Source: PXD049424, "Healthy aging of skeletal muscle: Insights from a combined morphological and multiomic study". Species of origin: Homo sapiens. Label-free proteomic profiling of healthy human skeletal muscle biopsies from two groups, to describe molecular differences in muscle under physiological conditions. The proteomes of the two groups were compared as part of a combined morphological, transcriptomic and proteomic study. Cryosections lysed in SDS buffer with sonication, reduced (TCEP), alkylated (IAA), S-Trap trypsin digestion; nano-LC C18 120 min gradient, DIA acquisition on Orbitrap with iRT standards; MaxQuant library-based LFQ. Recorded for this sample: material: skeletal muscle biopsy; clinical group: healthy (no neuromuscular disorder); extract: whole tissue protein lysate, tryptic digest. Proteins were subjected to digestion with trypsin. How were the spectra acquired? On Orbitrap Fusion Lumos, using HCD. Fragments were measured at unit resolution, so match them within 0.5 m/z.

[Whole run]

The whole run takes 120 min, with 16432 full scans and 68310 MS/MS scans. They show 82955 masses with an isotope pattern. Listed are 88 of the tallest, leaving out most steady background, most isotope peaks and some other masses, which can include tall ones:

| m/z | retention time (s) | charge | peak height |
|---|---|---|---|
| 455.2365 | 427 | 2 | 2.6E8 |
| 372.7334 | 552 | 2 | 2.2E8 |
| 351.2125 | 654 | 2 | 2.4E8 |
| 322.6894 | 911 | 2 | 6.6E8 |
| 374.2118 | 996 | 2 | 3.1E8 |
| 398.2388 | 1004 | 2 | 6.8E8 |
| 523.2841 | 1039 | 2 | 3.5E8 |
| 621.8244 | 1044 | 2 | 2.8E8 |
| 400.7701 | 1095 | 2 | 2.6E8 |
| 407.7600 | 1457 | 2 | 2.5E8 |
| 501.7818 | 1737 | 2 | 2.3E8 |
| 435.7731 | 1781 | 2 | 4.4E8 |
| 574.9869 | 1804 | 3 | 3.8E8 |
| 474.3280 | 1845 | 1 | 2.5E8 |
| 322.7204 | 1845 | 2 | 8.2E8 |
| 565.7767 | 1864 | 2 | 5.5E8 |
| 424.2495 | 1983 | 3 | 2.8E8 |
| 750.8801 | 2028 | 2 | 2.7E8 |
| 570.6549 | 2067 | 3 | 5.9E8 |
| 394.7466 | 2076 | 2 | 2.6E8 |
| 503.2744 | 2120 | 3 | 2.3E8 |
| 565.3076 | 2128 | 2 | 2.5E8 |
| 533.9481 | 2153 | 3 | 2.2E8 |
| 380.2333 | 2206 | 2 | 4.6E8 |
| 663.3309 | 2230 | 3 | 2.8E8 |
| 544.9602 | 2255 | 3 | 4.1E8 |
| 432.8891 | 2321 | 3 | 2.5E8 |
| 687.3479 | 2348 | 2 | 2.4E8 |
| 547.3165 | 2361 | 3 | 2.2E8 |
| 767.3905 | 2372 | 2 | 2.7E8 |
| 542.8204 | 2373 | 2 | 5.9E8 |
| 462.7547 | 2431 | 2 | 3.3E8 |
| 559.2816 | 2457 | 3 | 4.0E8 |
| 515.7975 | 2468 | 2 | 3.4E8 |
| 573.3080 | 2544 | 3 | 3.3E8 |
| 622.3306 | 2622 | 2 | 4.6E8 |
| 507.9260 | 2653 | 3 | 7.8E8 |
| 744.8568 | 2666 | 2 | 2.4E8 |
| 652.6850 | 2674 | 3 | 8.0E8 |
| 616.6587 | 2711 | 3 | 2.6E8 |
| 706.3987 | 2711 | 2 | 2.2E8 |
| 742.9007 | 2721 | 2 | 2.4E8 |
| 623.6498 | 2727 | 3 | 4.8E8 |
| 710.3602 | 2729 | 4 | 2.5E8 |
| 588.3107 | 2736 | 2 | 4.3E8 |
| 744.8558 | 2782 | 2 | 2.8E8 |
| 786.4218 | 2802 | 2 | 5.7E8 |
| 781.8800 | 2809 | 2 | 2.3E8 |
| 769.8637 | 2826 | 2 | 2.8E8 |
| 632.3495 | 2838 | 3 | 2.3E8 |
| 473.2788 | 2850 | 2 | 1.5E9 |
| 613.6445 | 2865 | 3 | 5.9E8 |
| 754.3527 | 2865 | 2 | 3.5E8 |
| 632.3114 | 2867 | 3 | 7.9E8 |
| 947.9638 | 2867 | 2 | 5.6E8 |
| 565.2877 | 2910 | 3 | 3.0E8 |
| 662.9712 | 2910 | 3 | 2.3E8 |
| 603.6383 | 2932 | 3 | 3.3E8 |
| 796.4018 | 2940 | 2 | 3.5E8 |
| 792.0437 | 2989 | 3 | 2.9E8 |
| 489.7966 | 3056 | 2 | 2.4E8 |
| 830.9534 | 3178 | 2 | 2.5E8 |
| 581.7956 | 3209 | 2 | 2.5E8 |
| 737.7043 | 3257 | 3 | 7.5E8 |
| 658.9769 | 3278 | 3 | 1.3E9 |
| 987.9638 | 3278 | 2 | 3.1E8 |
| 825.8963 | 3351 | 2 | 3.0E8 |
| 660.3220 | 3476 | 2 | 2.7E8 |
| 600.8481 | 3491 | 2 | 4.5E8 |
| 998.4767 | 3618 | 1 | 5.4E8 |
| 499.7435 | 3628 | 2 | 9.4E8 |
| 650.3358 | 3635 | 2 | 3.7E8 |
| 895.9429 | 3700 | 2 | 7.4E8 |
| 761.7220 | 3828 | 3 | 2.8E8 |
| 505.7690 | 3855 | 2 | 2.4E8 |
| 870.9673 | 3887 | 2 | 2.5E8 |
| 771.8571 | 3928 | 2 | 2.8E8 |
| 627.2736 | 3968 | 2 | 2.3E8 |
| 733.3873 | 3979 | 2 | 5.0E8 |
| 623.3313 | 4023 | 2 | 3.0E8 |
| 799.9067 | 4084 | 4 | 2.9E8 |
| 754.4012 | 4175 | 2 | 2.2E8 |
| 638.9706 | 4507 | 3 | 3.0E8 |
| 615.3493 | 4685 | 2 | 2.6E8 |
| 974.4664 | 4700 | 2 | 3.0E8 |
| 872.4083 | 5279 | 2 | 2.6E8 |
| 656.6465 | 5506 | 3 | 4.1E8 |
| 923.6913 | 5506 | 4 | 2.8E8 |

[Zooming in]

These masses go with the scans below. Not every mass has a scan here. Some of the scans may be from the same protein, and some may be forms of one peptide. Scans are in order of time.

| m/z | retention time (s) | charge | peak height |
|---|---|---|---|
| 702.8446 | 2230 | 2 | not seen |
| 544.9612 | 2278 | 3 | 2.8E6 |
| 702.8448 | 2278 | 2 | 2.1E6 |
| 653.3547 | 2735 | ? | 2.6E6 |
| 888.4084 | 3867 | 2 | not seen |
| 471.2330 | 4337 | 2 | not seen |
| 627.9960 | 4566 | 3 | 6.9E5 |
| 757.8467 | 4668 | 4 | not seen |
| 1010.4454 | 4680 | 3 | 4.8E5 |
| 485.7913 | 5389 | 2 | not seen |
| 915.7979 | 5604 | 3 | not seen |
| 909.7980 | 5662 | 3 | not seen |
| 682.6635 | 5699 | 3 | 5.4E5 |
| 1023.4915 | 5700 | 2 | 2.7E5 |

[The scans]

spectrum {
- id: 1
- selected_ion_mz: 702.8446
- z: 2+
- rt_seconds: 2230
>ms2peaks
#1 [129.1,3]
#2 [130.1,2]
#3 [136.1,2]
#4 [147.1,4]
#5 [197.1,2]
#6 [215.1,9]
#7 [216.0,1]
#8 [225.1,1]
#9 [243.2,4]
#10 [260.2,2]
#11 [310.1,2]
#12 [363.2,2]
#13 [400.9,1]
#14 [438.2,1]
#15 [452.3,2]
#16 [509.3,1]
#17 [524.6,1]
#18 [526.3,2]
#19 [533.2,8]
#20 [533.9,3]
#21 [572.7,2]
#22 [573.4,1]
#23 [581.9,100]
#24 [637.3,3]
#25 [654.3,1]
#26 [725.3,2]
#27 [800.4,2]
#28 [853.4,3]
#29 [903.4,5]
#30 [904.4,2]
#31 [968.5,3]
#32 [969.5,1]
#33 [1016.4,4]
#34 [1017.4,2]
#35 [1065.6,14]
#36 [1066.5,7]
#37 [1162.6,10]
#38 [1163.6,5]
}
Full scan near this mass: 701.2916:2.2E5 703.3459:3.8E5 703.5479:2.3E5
Top hit: ELPPDQAQYCIK
How sure: strong, 90%
From: Alpha-actinin-2 (ACTN2, P35609)
Ions assigned: 129.1 is y1-H2O; 136.1 is immonium Y; 147.1 is y1; 215.1 is a2; 260.2 is y2; 363.2 is y3; 526.3 is y4; 533.2 is y9 2+; 581.9 is y10 2+; 637.3 is y5-NH3; 654.3 is y5; 853.4 is y7; 968.5 is y8; 969.5 is y8 13C; 1065.6 is y9; 1066.5 is y9 13C; 1162.6 is y10; 1163.6 is y10 13C

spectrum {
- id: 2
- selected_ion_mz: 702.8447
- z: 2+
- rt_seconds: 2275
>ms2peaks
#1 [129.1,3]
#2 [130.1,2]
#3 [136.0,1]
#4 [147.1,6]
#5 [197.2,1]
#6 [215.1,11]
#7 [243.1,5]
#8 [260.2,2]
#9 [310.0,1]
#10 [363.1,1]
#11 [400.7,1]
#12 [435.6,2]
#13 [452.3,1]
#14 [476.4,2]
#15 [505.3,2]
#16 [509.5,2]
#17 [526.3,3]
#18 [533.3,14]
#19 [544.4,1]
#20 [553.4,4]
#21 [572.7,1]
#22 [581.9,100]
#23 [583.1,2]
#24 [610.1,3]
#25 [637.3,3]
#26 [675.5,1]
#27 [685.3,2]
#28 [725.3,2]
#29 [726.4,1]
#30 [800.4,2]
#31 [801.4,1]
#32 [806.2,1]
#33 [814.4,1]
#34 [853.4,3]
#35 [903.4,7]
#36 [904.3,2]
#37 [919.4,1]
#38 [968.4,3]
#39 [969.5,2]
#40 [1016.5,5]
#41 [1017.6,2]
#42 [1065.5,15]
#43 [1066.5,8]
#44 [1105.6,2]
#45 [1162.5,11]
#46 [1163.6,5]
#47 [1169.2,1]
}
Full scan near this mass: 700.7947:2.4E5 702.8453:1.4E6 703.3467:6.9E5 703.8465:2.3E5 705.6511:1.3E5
Same precursor as scan 1. Shared peaks include scan 1's y2, y4, y7, y8, y9, y9 2+, y10 and y10 2+.
Top hit: ELPPDQAQYCIK
How sure: strong, 90%
From: Alpha-actinin-2 (ACTN2, P35609)
Ions assigned: 129.1 is y1-H2O; 136.0 is immonium Y; 147.1 is y1; 215.1 is a2; 243.1 is b2; 260.2 is y2; 526.3 is y4; 533.3 is y9 2+; 581.9 is y10 2+; 637.3 is y5-NH3; 853.4 is y7; 968.4 is y8; 1065.5 is y9; 1066.5 is y9 13C; 1162.5 is y10; 1163.6 is y10 13C

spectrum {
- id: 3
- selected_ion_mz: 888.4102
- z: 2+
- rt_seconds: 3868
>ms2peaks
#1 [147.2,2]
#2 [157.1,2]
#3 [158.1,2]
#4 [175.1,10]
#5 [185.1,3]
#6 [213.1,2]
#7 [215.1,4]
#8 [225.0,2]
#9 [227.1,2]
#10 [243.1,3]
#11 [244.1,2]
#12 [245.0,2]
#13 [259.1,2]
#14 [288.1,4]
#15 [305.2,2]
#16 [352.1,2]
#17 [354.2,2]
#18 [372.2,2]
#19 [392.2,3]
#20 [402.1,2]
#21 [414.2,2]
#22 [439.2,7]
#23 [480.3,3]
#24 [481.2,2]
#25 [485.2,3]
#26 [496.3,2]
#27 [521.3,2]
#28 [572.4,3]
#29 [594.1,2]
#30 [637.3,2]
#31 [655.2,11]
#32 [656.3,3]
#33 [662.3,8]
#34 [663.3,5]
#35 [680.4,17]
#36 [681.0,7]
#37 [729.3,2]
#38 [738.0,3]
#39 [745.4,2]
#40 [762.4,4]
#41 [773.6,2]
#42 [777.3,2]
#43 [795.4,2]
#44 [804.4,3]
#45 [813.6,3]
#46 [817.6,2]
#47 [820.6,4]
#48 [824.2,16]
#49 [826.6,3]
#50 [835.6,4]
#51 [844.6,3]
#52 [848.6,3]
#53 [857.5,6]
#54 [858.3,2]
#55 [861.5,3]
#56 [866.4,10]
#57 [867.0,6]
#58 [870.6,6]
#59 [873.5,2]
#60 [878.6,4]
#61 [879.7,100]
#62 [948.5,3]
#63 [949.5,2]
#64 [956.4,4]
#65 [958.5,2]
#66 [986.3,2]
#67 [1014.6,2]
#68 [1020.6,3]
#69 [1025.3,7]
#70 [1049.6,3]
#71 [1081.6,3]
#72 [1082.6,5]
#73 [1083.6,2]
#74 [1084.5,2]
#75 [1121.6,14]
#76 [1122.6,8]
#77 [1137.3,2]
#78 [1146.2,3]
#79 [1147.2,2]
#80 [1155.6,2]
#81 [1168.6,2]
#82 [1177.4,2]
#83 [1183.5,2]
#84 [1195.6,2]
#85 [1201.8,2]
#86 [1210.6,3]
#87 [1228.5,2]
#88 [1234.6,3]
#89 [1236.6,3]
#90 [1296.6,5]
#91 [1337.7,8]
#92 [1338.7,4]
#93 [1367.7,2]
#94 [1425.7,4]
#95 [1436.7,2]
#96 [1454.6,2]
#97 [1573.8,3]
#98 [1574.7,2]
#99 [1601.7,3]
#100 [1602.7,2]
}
Top hit: ETADTDTAEQVIASFR plus a sodium ion in place of a proton (+21.982 Da), site not determined
How sure: strong, 90%
From: Alpha-actinin-2 (ACTN2, P35609)
Ions assigned: 157.1 is y1-H2O; 175.1 is y1; 225.0 is a2; 305.2 is y2-NH3; 392.2 is y3-NH3; 439.2 is b4; 480.3 is y4; 637.3 is b6-H2O; 655.2 is b6; 656.3 is b6 13C; 762.4 is y14 2+; 820.6 is y7; 879.7 is precursor-H2O 2+; 956.4 is b9; 1020.6 is y9; 1084.5 is b10; 1121.6 is y10; 1122.6 is y10 13C; 1155.6 is a11; 1183.5 is b11; 1236.6 is y11; 1296.6 is b12; 1337.7 is y12; 1338.7 is y12 13C; 1367.7 is b13; 1436.7 is b14-H2O; 1454.6 is b14; 1573.8 is a15; 1601.7 is b15; 1602.7 is b15 13C

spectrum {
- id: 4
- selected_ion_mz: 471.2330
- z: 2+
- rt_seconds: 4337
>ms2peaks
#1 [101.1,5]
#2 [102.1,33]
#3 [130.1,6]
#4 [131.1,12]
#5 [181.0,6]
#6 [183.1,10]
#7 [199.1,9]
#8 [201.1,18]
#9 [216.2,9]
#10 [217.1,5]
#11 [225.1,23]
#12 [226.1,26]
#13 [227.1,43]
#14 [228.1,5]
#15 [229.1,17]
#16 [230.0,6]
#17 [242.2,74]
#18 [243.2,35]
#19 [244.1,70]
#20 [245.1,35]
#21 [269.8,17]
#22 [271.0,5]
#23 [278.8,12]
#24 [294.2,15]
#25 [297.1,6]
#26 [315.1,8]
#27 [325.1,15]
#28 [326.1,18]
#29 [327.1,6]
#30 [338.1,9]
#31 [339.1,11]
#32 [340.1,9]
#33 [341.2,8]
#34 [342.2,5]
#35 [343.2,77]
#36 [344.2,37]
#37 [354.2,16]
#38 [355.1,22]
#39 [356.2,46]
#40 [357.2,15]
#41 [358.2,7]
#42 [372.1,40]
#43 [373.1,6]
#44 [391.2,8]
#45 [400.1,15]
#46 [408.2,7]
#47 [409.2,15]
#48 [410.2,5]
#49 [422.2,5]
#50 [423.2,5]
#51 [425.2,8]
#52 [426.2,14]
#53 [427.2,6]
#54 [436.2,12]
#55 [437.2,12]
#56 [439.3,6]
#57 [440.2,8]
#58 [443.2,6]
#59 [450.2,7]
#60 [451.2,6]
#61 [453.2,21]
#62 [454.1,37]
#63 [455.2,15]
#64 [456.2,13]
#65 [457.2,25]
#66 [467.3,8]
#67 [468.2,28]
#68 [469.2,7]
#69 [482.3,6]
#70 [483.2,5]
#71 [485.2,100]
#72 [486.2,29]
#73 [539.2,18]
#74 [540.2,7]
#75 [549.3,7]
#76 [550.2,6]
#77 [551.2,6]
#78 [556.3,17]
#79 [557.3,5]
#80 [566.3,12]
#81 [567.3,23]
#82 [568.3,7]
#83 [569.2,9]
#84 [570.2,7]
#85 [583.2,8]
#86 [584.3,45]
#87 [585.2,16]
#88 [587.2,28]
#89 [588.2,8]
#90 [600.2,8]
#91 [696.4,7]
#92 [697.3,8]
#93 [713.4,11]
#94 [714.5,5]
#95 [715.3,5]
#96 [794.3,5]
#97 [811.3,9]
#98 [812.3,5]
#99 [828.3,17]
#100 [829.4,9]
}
Top hit: EIDPDQPK
How sure: very strong, 98%
From: Integrator complex subunit 6-like (INTS6L, Q5JSJ4)
Ions assigned: 102.1 is a1; 130.1 is y1-NH3; 225.1 is b2-H2O; 244.1 is y2; 354.2 is y3-H2O; 372.1 is y3; 373.1 is y3 13C; 566.3 is y5-H2O; 584.3 is y5; 585.2 is y5 13C; 794.3 is y7-H2O

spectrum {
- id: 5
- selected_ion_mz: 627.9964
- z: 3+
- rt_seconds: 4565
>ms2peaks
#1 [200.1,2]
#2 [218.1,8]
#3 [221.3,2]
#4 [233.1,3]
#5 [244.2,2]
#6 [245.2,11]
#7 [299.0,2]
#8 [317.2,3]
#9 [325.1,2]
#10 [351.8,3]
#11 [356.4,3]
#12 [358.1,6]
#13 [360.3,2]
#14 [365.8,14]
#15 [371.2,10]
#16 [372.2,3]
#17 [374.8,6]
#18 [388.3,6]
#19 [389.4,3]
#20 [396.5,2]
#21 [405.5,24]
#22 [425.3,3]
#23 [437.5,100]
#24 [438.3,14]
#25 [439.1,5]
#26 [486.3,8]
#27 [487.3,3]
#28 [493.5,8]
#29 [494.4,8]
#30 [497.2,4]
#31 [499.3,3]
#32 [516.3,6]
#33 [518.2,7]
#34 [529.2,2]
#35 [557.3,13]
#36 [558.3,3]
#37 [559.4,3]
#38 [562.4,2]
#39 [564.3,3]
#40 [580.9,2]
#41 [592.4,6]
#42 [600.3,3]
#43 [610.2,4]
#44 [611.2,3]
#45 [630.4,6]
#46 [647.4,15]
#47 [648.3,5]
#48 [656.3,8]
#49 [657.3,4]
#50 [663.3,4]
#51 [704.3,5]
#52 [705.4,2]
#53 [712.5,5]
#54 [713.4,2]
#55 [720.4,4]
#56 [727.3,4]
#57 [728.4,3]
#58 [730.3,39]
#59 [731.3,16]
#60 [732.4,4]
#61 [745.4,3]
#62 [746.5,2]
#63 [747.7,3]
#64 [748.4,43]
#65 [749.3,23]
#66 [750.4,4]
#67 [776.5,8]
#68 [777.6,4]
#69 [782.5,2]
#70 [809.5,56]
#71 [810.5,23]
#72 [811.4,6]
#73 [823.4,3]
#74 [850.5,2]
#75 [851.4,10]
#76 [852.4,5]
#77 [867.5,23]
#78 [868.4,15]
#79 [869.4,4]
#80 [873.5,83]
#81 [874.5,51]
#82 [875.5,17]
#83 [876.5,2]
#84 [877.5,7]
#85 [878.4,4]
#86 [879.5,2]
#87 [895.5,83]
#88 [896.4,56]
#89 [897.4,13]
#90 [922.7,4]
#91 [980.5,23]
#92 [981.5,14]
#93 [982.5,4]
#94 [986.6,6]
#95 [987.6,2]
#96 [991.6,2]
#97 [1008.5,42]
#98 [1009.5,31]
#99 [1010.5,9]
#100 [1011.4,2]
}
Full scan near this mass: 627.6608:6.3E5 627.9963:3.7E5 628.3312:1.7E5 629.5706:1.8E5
Top hit: RVDFETFLPM(ox)LQ(deam)AVAK
How sure: moderate, 75%
From: Myosin light chain 6B (MYL6B, P14649), if the peptide is right
Ions assigned: 218.1 is y2; 317.2 is y3; 371.2 is b3; 372.2 is b3 13C; 388.3 is y4; 518.2 is b4; 630.4 is y6; 647.4 is b5; 648.3 is b5 13C; 730.3 is b6-H2O; 748.4 is b6; 749.3 is b6 13C; 867.5 is a7; 877.5 is b7-H2O; 895.5 is b7; 896.4 is b7 13C; 1008.5 is b8; 1009.5 is b8 13C

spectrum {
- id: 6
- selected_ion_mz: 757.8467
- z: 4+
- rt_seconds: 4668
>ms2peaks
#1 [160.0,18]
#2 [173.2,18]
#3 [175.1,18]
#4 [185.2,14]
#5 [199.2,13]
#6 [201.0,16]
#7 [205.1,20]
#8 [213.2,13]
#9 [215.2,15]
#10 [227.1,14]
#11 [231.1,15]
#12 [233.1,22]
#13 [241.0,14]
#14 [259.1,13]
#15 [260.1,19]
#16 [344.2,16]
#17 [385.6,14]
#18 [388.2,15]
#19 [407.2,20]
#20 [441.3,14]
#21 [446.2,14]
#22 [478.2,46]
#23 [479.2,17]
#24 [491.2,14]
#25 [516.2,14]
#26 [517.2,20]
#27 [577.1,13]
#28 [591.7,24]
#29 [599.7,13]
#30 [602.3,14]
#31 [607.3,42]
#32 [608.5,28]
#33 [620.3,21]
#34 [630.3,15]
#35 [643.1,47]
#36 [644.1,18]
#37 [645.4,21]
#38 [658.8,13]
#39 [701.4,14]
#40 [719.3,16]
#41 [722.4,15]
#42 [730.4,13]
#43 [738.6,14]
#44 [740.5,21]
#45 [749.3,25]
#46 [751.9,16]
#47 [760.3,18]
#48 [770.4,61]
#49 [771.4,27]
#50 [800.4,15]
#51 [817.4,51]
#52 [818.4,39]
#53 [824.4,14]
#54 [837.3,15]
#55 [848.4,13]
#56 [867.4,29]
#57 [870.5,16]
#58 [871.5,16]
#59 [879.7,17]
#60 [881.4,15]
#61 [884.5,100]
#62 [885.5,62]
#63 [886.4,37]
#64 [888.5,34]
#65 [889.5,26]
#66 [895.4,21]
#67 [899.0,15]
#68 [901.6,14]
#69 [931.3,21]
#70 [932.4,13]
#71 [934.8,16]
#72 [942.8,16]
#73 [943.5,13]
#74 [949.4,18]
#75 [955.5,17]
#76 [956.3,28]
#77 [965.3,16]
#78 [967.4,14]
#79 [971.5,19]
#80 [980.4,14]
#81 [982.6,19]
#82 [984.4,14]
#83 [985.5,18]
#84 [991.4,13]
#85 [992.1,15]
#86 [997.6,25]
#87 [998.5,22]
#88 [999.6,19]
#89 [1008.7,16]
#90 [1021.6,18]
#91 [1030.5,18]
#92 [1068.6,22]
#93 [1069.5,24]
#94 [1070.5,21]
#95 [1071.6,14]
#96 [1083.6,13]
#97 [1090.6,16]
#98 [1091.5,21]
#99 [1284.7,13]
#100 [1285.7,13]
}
Top hit: MTEEEVETVLAGHEDSNGCINYEAFLK
How sure: strong, 90%
From: Myosin light chain 6B (MYL6B, P14649)
Ions assigned: 205.1 is a2; 233.1 is b2; 344.2 is b3-H2O; 407.2 is y3; 478.2 is y4; 479.2 is y4 13C; 491.2 is b4; 607.3 is y5; 620.3 is b5; 719.3 is b6; 770.4 is y6; 771.4 is y6 13C; 848.4 is b7; 867.4 is y7-NH3; 870.5 is y15 2+ or b16-H2O 2+; 884.5 is y7; 885.5 is y7 13C; 899.0 is y16 2+; 949.4 is b8; 997.6 is y8; 1030.5 is b9-H2O

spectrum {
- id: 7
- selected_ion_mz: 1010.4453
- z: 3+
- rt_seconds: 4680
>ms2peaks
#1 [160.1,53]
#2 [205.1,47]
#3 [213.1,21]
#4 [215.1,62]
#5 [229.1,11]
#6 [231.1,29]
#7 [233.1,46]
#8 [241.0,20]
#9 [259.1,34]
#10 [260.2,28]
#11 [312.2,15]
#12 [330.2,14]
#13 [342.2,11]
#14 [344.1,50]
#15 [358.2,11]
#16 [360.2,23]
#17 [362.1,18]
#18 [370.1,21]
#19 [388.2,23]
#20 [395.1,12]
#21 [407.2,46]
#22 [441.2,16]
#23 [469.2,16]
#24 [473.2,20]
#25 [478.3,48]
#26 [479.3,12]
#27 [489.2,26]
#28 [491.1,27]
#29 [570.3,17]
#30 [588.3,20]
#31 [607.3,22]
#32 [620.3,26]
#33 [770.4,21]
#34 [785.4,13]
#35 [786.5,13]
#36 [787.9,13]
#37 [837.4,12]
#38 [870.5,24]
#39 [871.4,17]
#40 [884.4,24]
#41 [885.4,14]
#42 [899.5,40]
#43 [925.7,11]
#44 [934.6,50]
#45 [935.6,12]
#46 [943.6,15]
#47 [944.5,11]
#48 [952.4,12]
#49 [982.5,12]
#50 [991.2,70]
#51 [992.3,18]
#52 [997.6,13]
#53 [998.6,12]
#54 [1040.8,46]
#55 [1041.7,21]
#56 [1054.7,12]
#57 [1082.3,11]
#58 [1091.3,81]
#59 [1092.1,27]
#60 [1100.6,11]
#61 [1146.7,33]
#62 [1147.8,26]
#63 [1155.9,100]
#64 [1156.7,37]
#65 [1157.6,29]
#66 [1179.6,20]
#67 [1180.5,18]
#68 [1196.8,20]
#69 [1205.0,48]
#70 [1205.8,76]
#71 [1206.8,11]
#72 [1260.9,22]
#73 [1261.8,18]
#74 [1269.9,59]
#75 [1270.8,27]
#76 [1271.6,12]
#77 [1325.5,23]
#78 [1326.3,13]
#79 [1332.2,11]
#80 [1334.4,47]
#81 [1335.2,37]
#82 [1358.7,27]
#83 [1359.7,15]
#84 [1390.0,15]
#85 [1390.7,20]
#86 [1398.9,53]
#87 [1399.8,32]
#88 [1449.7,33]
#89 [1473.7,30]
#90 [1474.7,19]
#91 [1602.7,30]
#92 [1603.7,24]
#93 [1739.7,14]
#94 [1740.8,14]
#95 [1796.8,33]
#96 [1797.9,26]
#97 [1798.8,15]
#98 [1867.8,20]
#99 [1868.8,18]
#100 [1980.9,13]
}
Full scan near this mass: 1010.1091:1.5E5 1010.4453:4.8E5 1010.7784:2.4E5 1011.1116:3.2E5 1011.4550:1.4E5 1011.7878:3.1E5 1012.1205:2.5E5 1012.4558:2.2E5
Against scan 6, the neutral mass is about 0.96 Da heavier. Recurring here: that scan's b4, b5, y3, y4, y5, y6, y7 and y8.
Top hit: MTEEEVETVLAGHEDSN[+0.9840]GCINYEAFLK
How sure: weak, 55%
From: Myosin light chain 6B (MYL6B, P14649), if the peptide is right
Ions assigned: 205.1 is a2; 215.1 is b2-H2O; 233.1 is b2; 344.1 is b3-H2O; 362.1 is b3; 407.2 is y3; 473.2 is b4-H2O; 478.3 is y4; 479.3 is y4 13C; 491.1 is b4; 607.3 is y5; 620.3 is b5; 770.4 is y6; 884.4 is y7; 885.4 is y7 13C; 899.5 is y16 2+; 991.2 is y18 2+; 997.6 is y8; 1040.8 is y19 2+; 1091.3 is y20 2+; 1100.6 is y9; 1155.9 is y21 2+; 1205.8 is y22 2+; 1269.9 is y23 2+; 1334.4 is y24 2+; 1398.9 is y25 2+; 1449.7 is y26 2+; 1739.7 is b16-H2O

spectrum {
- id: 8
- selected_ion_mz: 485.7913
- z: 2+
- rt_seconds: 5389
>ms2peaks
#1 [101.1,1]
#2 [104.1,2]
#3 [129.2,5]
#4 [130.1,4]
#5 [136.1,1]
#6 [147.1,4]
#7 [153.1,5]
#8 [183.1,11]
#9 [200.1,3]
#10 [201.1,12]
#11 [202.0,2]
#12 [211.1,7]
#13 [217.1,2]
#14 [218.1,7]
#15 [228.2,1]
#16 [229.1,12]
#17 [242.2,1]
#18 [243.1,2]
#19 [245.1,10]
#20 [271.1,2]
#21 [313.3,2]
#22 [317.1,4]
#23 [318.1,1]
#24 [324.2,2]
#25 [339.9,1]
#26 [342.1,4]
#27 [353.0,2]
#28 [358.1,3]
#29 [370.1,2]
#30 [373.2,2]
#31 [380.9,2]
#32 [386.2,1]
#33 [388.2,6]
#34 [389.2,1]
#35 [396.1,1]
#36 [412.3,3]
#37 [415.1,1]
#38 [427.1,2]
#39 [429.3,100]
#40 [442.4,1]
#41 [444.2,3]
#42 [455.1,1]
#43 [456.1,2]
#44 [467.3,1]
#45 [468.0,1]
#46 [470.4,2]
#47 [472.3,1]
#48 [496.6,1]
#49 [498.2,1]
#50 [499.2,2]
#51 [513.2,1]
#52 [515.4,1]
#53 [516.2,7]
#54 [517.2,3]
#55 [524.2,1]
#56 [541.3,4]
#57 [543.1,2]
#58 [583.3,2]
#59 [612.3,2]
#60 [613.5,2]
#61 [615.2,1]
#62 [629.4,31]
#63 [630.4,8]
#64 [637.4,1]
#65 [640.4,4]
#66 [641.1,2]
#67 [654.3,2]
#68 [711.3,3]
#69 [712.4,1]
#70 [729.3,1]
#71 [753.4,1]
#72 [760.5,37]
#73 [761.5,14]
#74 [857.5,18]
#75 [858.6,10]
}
Top hit: LPMLQAVAK
How sure: very strong, 99%
From: Myosin light chain 6B (MYL6B, P14649)
Ions assigned: 104.1 is immonium M; 147.1 is y1; 183.1 is a2; 200.1 is y2-H2O; 201.1 is y2-NH3; 211.1 is b2; 218.1 is y2; 317.1 is y3; 342.1 is b3; 380.9 is y7 2+; 388.2 is y4; 389.2 is y4 13C; 429.3 is y8 2+; 499.2 is y5-NH3; 516.2 is y5; 517.2 is y5 13C; 612.3 is y6-NH3; 629.4 is y6; 630.4 is y6 13C; 760.5 is y7; 761.5 is y7 13C; 857.5 is y8; 858.6 is y8 13C

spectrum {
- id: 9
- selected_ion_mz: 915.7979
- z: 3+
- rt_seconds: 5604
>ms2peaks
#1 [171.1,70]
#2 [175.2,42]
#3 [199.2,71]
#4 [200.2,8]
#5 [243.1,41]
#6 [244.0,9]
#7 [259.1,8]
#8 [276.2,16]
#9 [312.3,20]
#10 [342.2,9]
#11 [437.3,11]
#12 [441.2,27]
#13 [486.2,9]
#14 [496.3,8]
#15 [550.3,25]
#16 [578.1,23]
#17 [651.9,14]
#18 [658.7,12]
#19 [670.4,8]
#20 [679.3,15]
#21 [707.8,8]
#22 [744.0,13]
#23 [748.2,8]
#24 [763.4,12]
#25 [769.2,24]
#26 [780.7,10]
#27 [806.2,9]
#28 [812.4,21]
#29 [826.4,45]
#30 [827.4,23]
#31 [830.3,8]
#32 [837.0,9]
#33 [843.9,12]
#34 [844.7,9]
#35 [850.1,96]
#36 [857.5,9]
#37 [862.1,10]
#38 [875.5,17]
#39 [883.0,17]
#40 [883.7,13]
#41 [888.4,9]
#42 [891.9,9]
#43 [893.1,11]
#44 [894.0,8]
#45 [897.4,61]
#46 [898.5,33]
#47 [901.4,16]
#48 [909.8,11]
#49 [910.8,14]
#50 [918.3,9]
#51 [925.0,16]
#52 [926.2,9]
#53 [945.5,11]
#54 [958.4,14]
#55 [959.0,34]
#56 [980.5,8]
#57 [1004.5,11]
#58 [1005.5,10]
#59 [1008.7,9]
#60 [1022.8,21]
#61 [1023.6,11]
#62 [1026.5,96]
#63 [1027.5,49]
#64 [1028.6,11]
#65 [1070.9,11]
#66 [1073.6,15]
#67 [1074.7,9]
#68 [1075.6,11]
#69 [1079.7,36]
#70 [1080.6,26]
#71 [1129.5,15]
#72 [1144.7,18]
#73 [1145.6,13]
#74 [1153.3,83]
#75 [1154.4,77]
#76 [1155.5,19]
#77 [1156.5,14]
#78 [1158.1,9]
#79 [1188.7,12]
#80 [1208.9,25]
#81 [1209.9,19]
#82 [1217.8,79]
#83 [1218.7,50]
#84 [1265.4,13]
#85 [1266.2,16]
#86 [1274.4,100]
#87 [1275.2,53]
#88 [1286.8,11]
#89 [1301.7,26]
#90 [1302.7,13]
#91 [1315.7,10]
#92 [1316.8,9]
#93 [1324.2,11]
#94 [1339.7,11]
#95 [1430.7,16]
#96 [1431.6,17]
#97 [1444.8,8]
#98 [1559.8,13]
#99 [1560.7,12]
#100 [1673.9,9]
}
Top hit: VVIEFNKDQLEEFKEAFELFDR
How sure: very strong, 99%
From: Myosin light chain 6B (MYL6B, P14649)
Ions assigned: 171.1 is a2; 175.2 is y1; 199.2 is b2; 312.3 is b3; 437.3 is y3; 441.2 is b4; 550.3 is y4; 658.7 is b11 2+; 679.3 is y5; 780.7 is y12 2+; 812.4 is b7-H2O or y19 3+; 826.4 is y6; 827.4 is y6 13C; 837.0 is y13 2+; 850.1 is y20 3+; 897.4 is y7; 898.5 is y7 13C; 909.8 is precursor-H2O 3+; 925.0 is b15 2+; 945.5 is b8; 958.4 is y15 2+; 1022.8 is y16 2+; 1026.5 is y8; 1027.5 is y8 13C; 1073.6 is b9; 1074.7 is b9 13C; 1079.7 is y17 2+; 1153.3 is y18 2+; 1217.8 is y19 2+; 1274.4 is y20 2+; 1301.7 is y10; 1302.7 is y10 13C; 1315.7 is b11; 1316.8 is b11 13C; 1430.7 is y11; 1431.6 is y11 13C; 1444.8 is b12; 1559.8 is y12; 1560.7 is y12 13C

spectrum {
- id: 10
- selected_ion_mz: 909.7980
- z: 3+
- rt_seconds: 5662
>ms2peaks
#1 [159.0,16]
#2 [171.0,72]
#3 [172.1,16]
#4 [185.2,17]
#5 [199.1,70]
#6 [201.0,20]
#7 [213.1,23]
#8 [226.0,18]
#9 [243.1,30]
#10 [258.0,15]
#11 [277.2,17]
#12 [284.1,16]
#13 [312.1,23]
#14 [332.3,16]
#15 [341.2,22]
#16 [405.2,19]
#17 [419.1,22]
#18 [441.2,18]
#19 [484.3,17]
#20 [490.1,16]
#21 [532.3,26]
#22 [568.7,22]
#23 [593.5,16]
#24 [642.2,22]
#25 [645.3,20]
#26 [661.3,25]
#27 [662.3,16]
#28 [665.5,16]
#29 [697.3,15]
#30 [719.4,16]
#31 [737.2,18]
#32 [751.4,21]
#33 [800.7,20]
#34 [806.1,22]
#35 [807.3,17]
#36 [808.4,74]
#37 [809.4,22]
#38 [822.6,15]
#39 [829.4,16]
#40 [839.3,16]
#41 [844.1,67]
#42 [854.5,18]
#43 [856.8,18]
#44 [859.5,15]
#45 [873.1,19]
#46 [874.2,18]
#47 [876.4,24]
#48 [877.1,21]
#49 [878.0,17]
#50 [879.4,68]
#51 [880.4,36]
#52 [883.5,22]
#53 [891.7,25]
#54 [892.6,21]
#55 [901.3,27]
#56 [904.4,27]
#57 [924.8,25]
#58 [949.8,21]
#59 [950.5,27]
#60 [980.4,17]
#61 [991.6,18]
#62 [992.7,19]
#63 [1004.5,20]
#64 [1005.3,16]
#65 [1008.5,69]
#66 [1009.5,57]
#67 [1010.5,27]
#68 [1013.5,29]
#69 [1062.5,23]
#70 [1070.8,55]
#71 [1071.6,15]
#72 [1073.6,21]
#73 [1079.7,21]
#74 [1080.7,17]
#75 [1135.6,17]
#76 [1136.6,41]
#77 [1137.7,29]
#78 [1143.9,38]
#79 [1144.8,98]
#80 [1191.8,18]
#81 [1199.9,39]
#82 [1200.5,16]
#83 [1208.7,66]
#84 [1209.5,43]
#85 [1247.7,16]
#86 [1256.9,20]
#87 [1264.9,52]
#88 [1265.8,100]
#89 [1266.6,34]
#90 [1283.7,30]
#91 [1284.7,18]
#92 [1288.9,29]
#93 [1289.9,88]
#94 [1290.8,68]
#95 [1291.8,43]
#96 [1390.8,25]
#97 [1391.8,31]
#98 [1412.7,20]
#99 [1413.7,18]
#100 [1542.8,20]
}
Compared with scan 9, the neutral mass is about 18.00 Da lighter. The peaks in common include that scan's b2, b4 and b9. Moved by the same mass: that scan's y3 to 419.1, y4 to 532.3, y5 to 661.3, y6 to 808.4, y7 to 879.4.
Top hit: VVIEFNKDQLEEFKEAFELFD(-h2o)R
How sure: strong, 85%
From: Myosin light chain 6B (MYL6B, P14649)
Ions assigned: 171.0 is a2; 199.1 is b2; 419.1 is y3; 441.2 is b4; 532.3 is y4; 661.3 is y5; 808.4 is y6; 809.4 is y6 13C; 844.1 is y20 3+; 877.1 is y21 3+; 879.4 is y7; 880.4 is y7 13C; 1008.5 is y8; 1013.5 is y16 2+; 1070.8 is y17 2+; 1073.6 is b9; 1136.6 is y9; 1137.7 is y9 13C; 1143.9 is y18 2+; 1208.7 is y19 2+; 1264.9 is y20 2+; 1283.7 is y10; 1284.7 is y10 13C; 1412.7 is y11; 1413.7 is y11 13C

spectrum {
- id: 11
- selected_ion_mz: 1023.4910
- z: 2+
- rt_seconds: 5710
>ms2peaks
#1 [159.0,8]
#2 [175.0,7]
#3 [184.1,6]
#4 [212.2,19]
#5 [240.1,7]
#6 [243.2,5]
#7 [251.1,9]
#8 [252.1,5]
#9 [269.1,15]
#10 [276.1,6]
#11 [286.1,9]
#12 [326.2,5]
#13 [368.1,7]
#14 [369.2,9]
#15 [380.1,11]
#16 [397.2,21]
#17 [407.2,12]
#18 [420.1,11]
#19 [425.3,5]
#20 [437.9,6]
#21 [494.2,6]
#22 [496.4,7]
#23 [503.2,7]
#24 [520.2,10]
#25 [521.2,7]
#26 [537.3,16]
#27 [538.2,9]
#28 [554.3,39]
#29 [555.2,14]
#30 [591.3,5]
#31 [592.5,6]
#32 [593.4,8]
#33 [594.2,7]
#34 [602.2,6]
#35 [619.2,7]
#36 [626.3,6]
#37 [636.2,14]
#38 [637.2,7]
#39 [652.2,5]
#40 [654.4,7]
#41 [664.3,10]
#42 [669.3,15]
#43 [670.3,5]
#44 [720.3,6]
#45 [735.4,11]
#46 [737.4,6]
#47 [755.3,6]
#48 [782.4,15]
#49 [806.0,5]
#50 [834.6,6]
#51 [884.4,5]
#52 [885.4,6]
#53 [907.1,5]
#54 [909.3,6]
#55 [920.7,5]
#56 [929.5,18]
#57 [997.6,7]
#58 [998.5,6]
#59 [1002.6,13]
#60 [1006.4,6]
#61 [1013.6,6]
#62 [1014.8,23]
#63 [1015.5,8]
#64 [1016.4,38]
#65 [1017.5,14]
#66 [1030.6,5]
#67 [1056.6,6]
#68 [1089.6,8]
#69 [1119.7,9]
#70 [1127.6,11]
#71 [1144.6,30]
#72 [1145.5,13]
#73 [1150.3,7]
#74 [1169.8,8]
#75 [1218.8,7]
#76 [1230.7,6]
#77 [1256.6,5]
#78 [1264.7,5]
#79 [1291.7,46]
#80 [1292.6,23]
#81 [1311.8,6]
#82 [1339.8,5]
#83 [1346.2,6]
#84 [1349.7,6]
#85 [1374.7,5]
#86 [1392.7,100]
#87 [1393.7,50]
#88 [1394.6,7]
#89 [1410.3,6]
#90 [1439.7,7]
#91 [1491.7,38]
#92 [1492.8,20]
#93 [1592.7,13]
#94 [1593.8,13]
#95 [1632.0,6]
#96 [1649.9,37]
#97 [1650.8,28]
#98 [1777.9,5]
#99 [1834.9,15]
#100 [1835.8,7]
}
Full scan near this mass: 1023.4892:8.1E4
Top hit: PNGQGTVTFQSFIDFMTR
How sure: very strong, 99%
From: Alpha-actinin-2 (ACTN2, P35609)
Ions assigned: 175.0 is y1; 184.1 is a2; 212.2 is b2; 251.1 is b3-H2O; 269.1 is b3; 276.1 is y2; 369.2 is a4; 380.1 is b4-NH3; 397.2 is b4; 407.2 is y3; 537.3 is b6-H2O or y4-NH3; 554.3 is y4; 555.2 is b6; 626.3 is a7; 636.2 is b7-H2O; 652.2 is y5-NH3; 654.4 is b7; 669.3 is y5; 670.3 is y5 13C; 737.4 is b8-H2O; 755.3 is b8; 782.4 is y6; 884.4 is b9-H2O; 885.4 is b9-NH3; 929.5 is y7; 1013.6 is b10-NH3; 1014.8 is precursor-H2O 2+; 1016.4 is y8; 1017.5 is y8 13C; 1030.6 is b10; 1089.6 is a11; 1127.6 is y9-NH3; 1144.6 is y9; 1145.5 is y9 13C; 1264.7 is b12; 1291.7 is y10; 1292.6 is y10 13C; 1349.7 is a13; 1374.7 is y11-H2O; 1392.7 is y11; 1393.7 is y11 13C; 1491.7 is y12; 1592.7 is y13; 1593.8 is y13 13C; 1649.9 is y14; 1650.8 is y14 13C; 1777.9 is y15; 1834.9 is y16; 1835.8 is y16 13C

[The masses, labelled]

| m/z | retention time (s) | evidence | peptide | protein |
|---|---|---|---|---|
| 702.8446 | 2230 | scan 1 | ELPPDQAQYCIK | ACTN2 |
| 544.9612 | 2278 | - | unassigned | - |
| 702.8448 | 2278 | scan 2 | ELPPDQAQYCIK | ACTN2 |
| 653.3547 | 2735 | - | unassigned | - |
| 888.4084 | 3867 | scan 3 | ETADTDTAEQVIASFR and a sodium ion in place of a proton (+21.982 Da), position not fixed by the fragments | ACTN2 |
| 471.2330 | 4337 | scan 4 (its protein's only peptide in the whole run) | EIDPDQPK | INTS6L (rests on one peptide) |
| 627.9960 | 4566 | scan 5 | RVDFETFLPM(ox)LQ(deam)AVAK (uncertain) | MYL6B, if the peptide is right |
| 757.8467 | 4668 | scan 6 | MTEEEVETVLAGHEDSNGCINYEAFLK | MYL6B |
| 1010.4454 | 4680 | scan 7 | MTEEEVETVLAGHEDSN[+0.9840]GCINYEAFLK (uncertain) | MYL6B, if the peptide is right |
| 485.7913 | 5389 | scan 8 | LPMLQAVAK | MYL6B |
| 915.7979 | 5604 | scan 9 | VVIEFNKDQLEEFKEAFELFDR | MYL6B |
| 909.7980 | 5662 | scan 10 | VVIEFNKDQLEEFKEAFELFD(-h2o)R | MYL6B |
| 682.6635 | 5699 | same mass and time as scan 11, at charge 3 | PNGQGTVTFQSFIDFMTR | ACTN2 |
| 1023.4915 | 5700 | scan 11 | PNGQGTVTFQSFIDFMTR | ACTN2 |

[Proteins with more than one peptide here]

- Scans 1, 2, 3 and 11: 3 peptides of Alpha-actinin-2 (ACTN2, P35609). These scans cover residues 803-836 and 853-864 of its 894 residues.
- Scans 6, 8, 9 and 10: 3 peptides of Myosin light chain 6B (MYL6B, P14649). These scans cover residues 57-78, 128-136 and 177-203 of its 208 residues. Scans 5 and 7 may belong here too.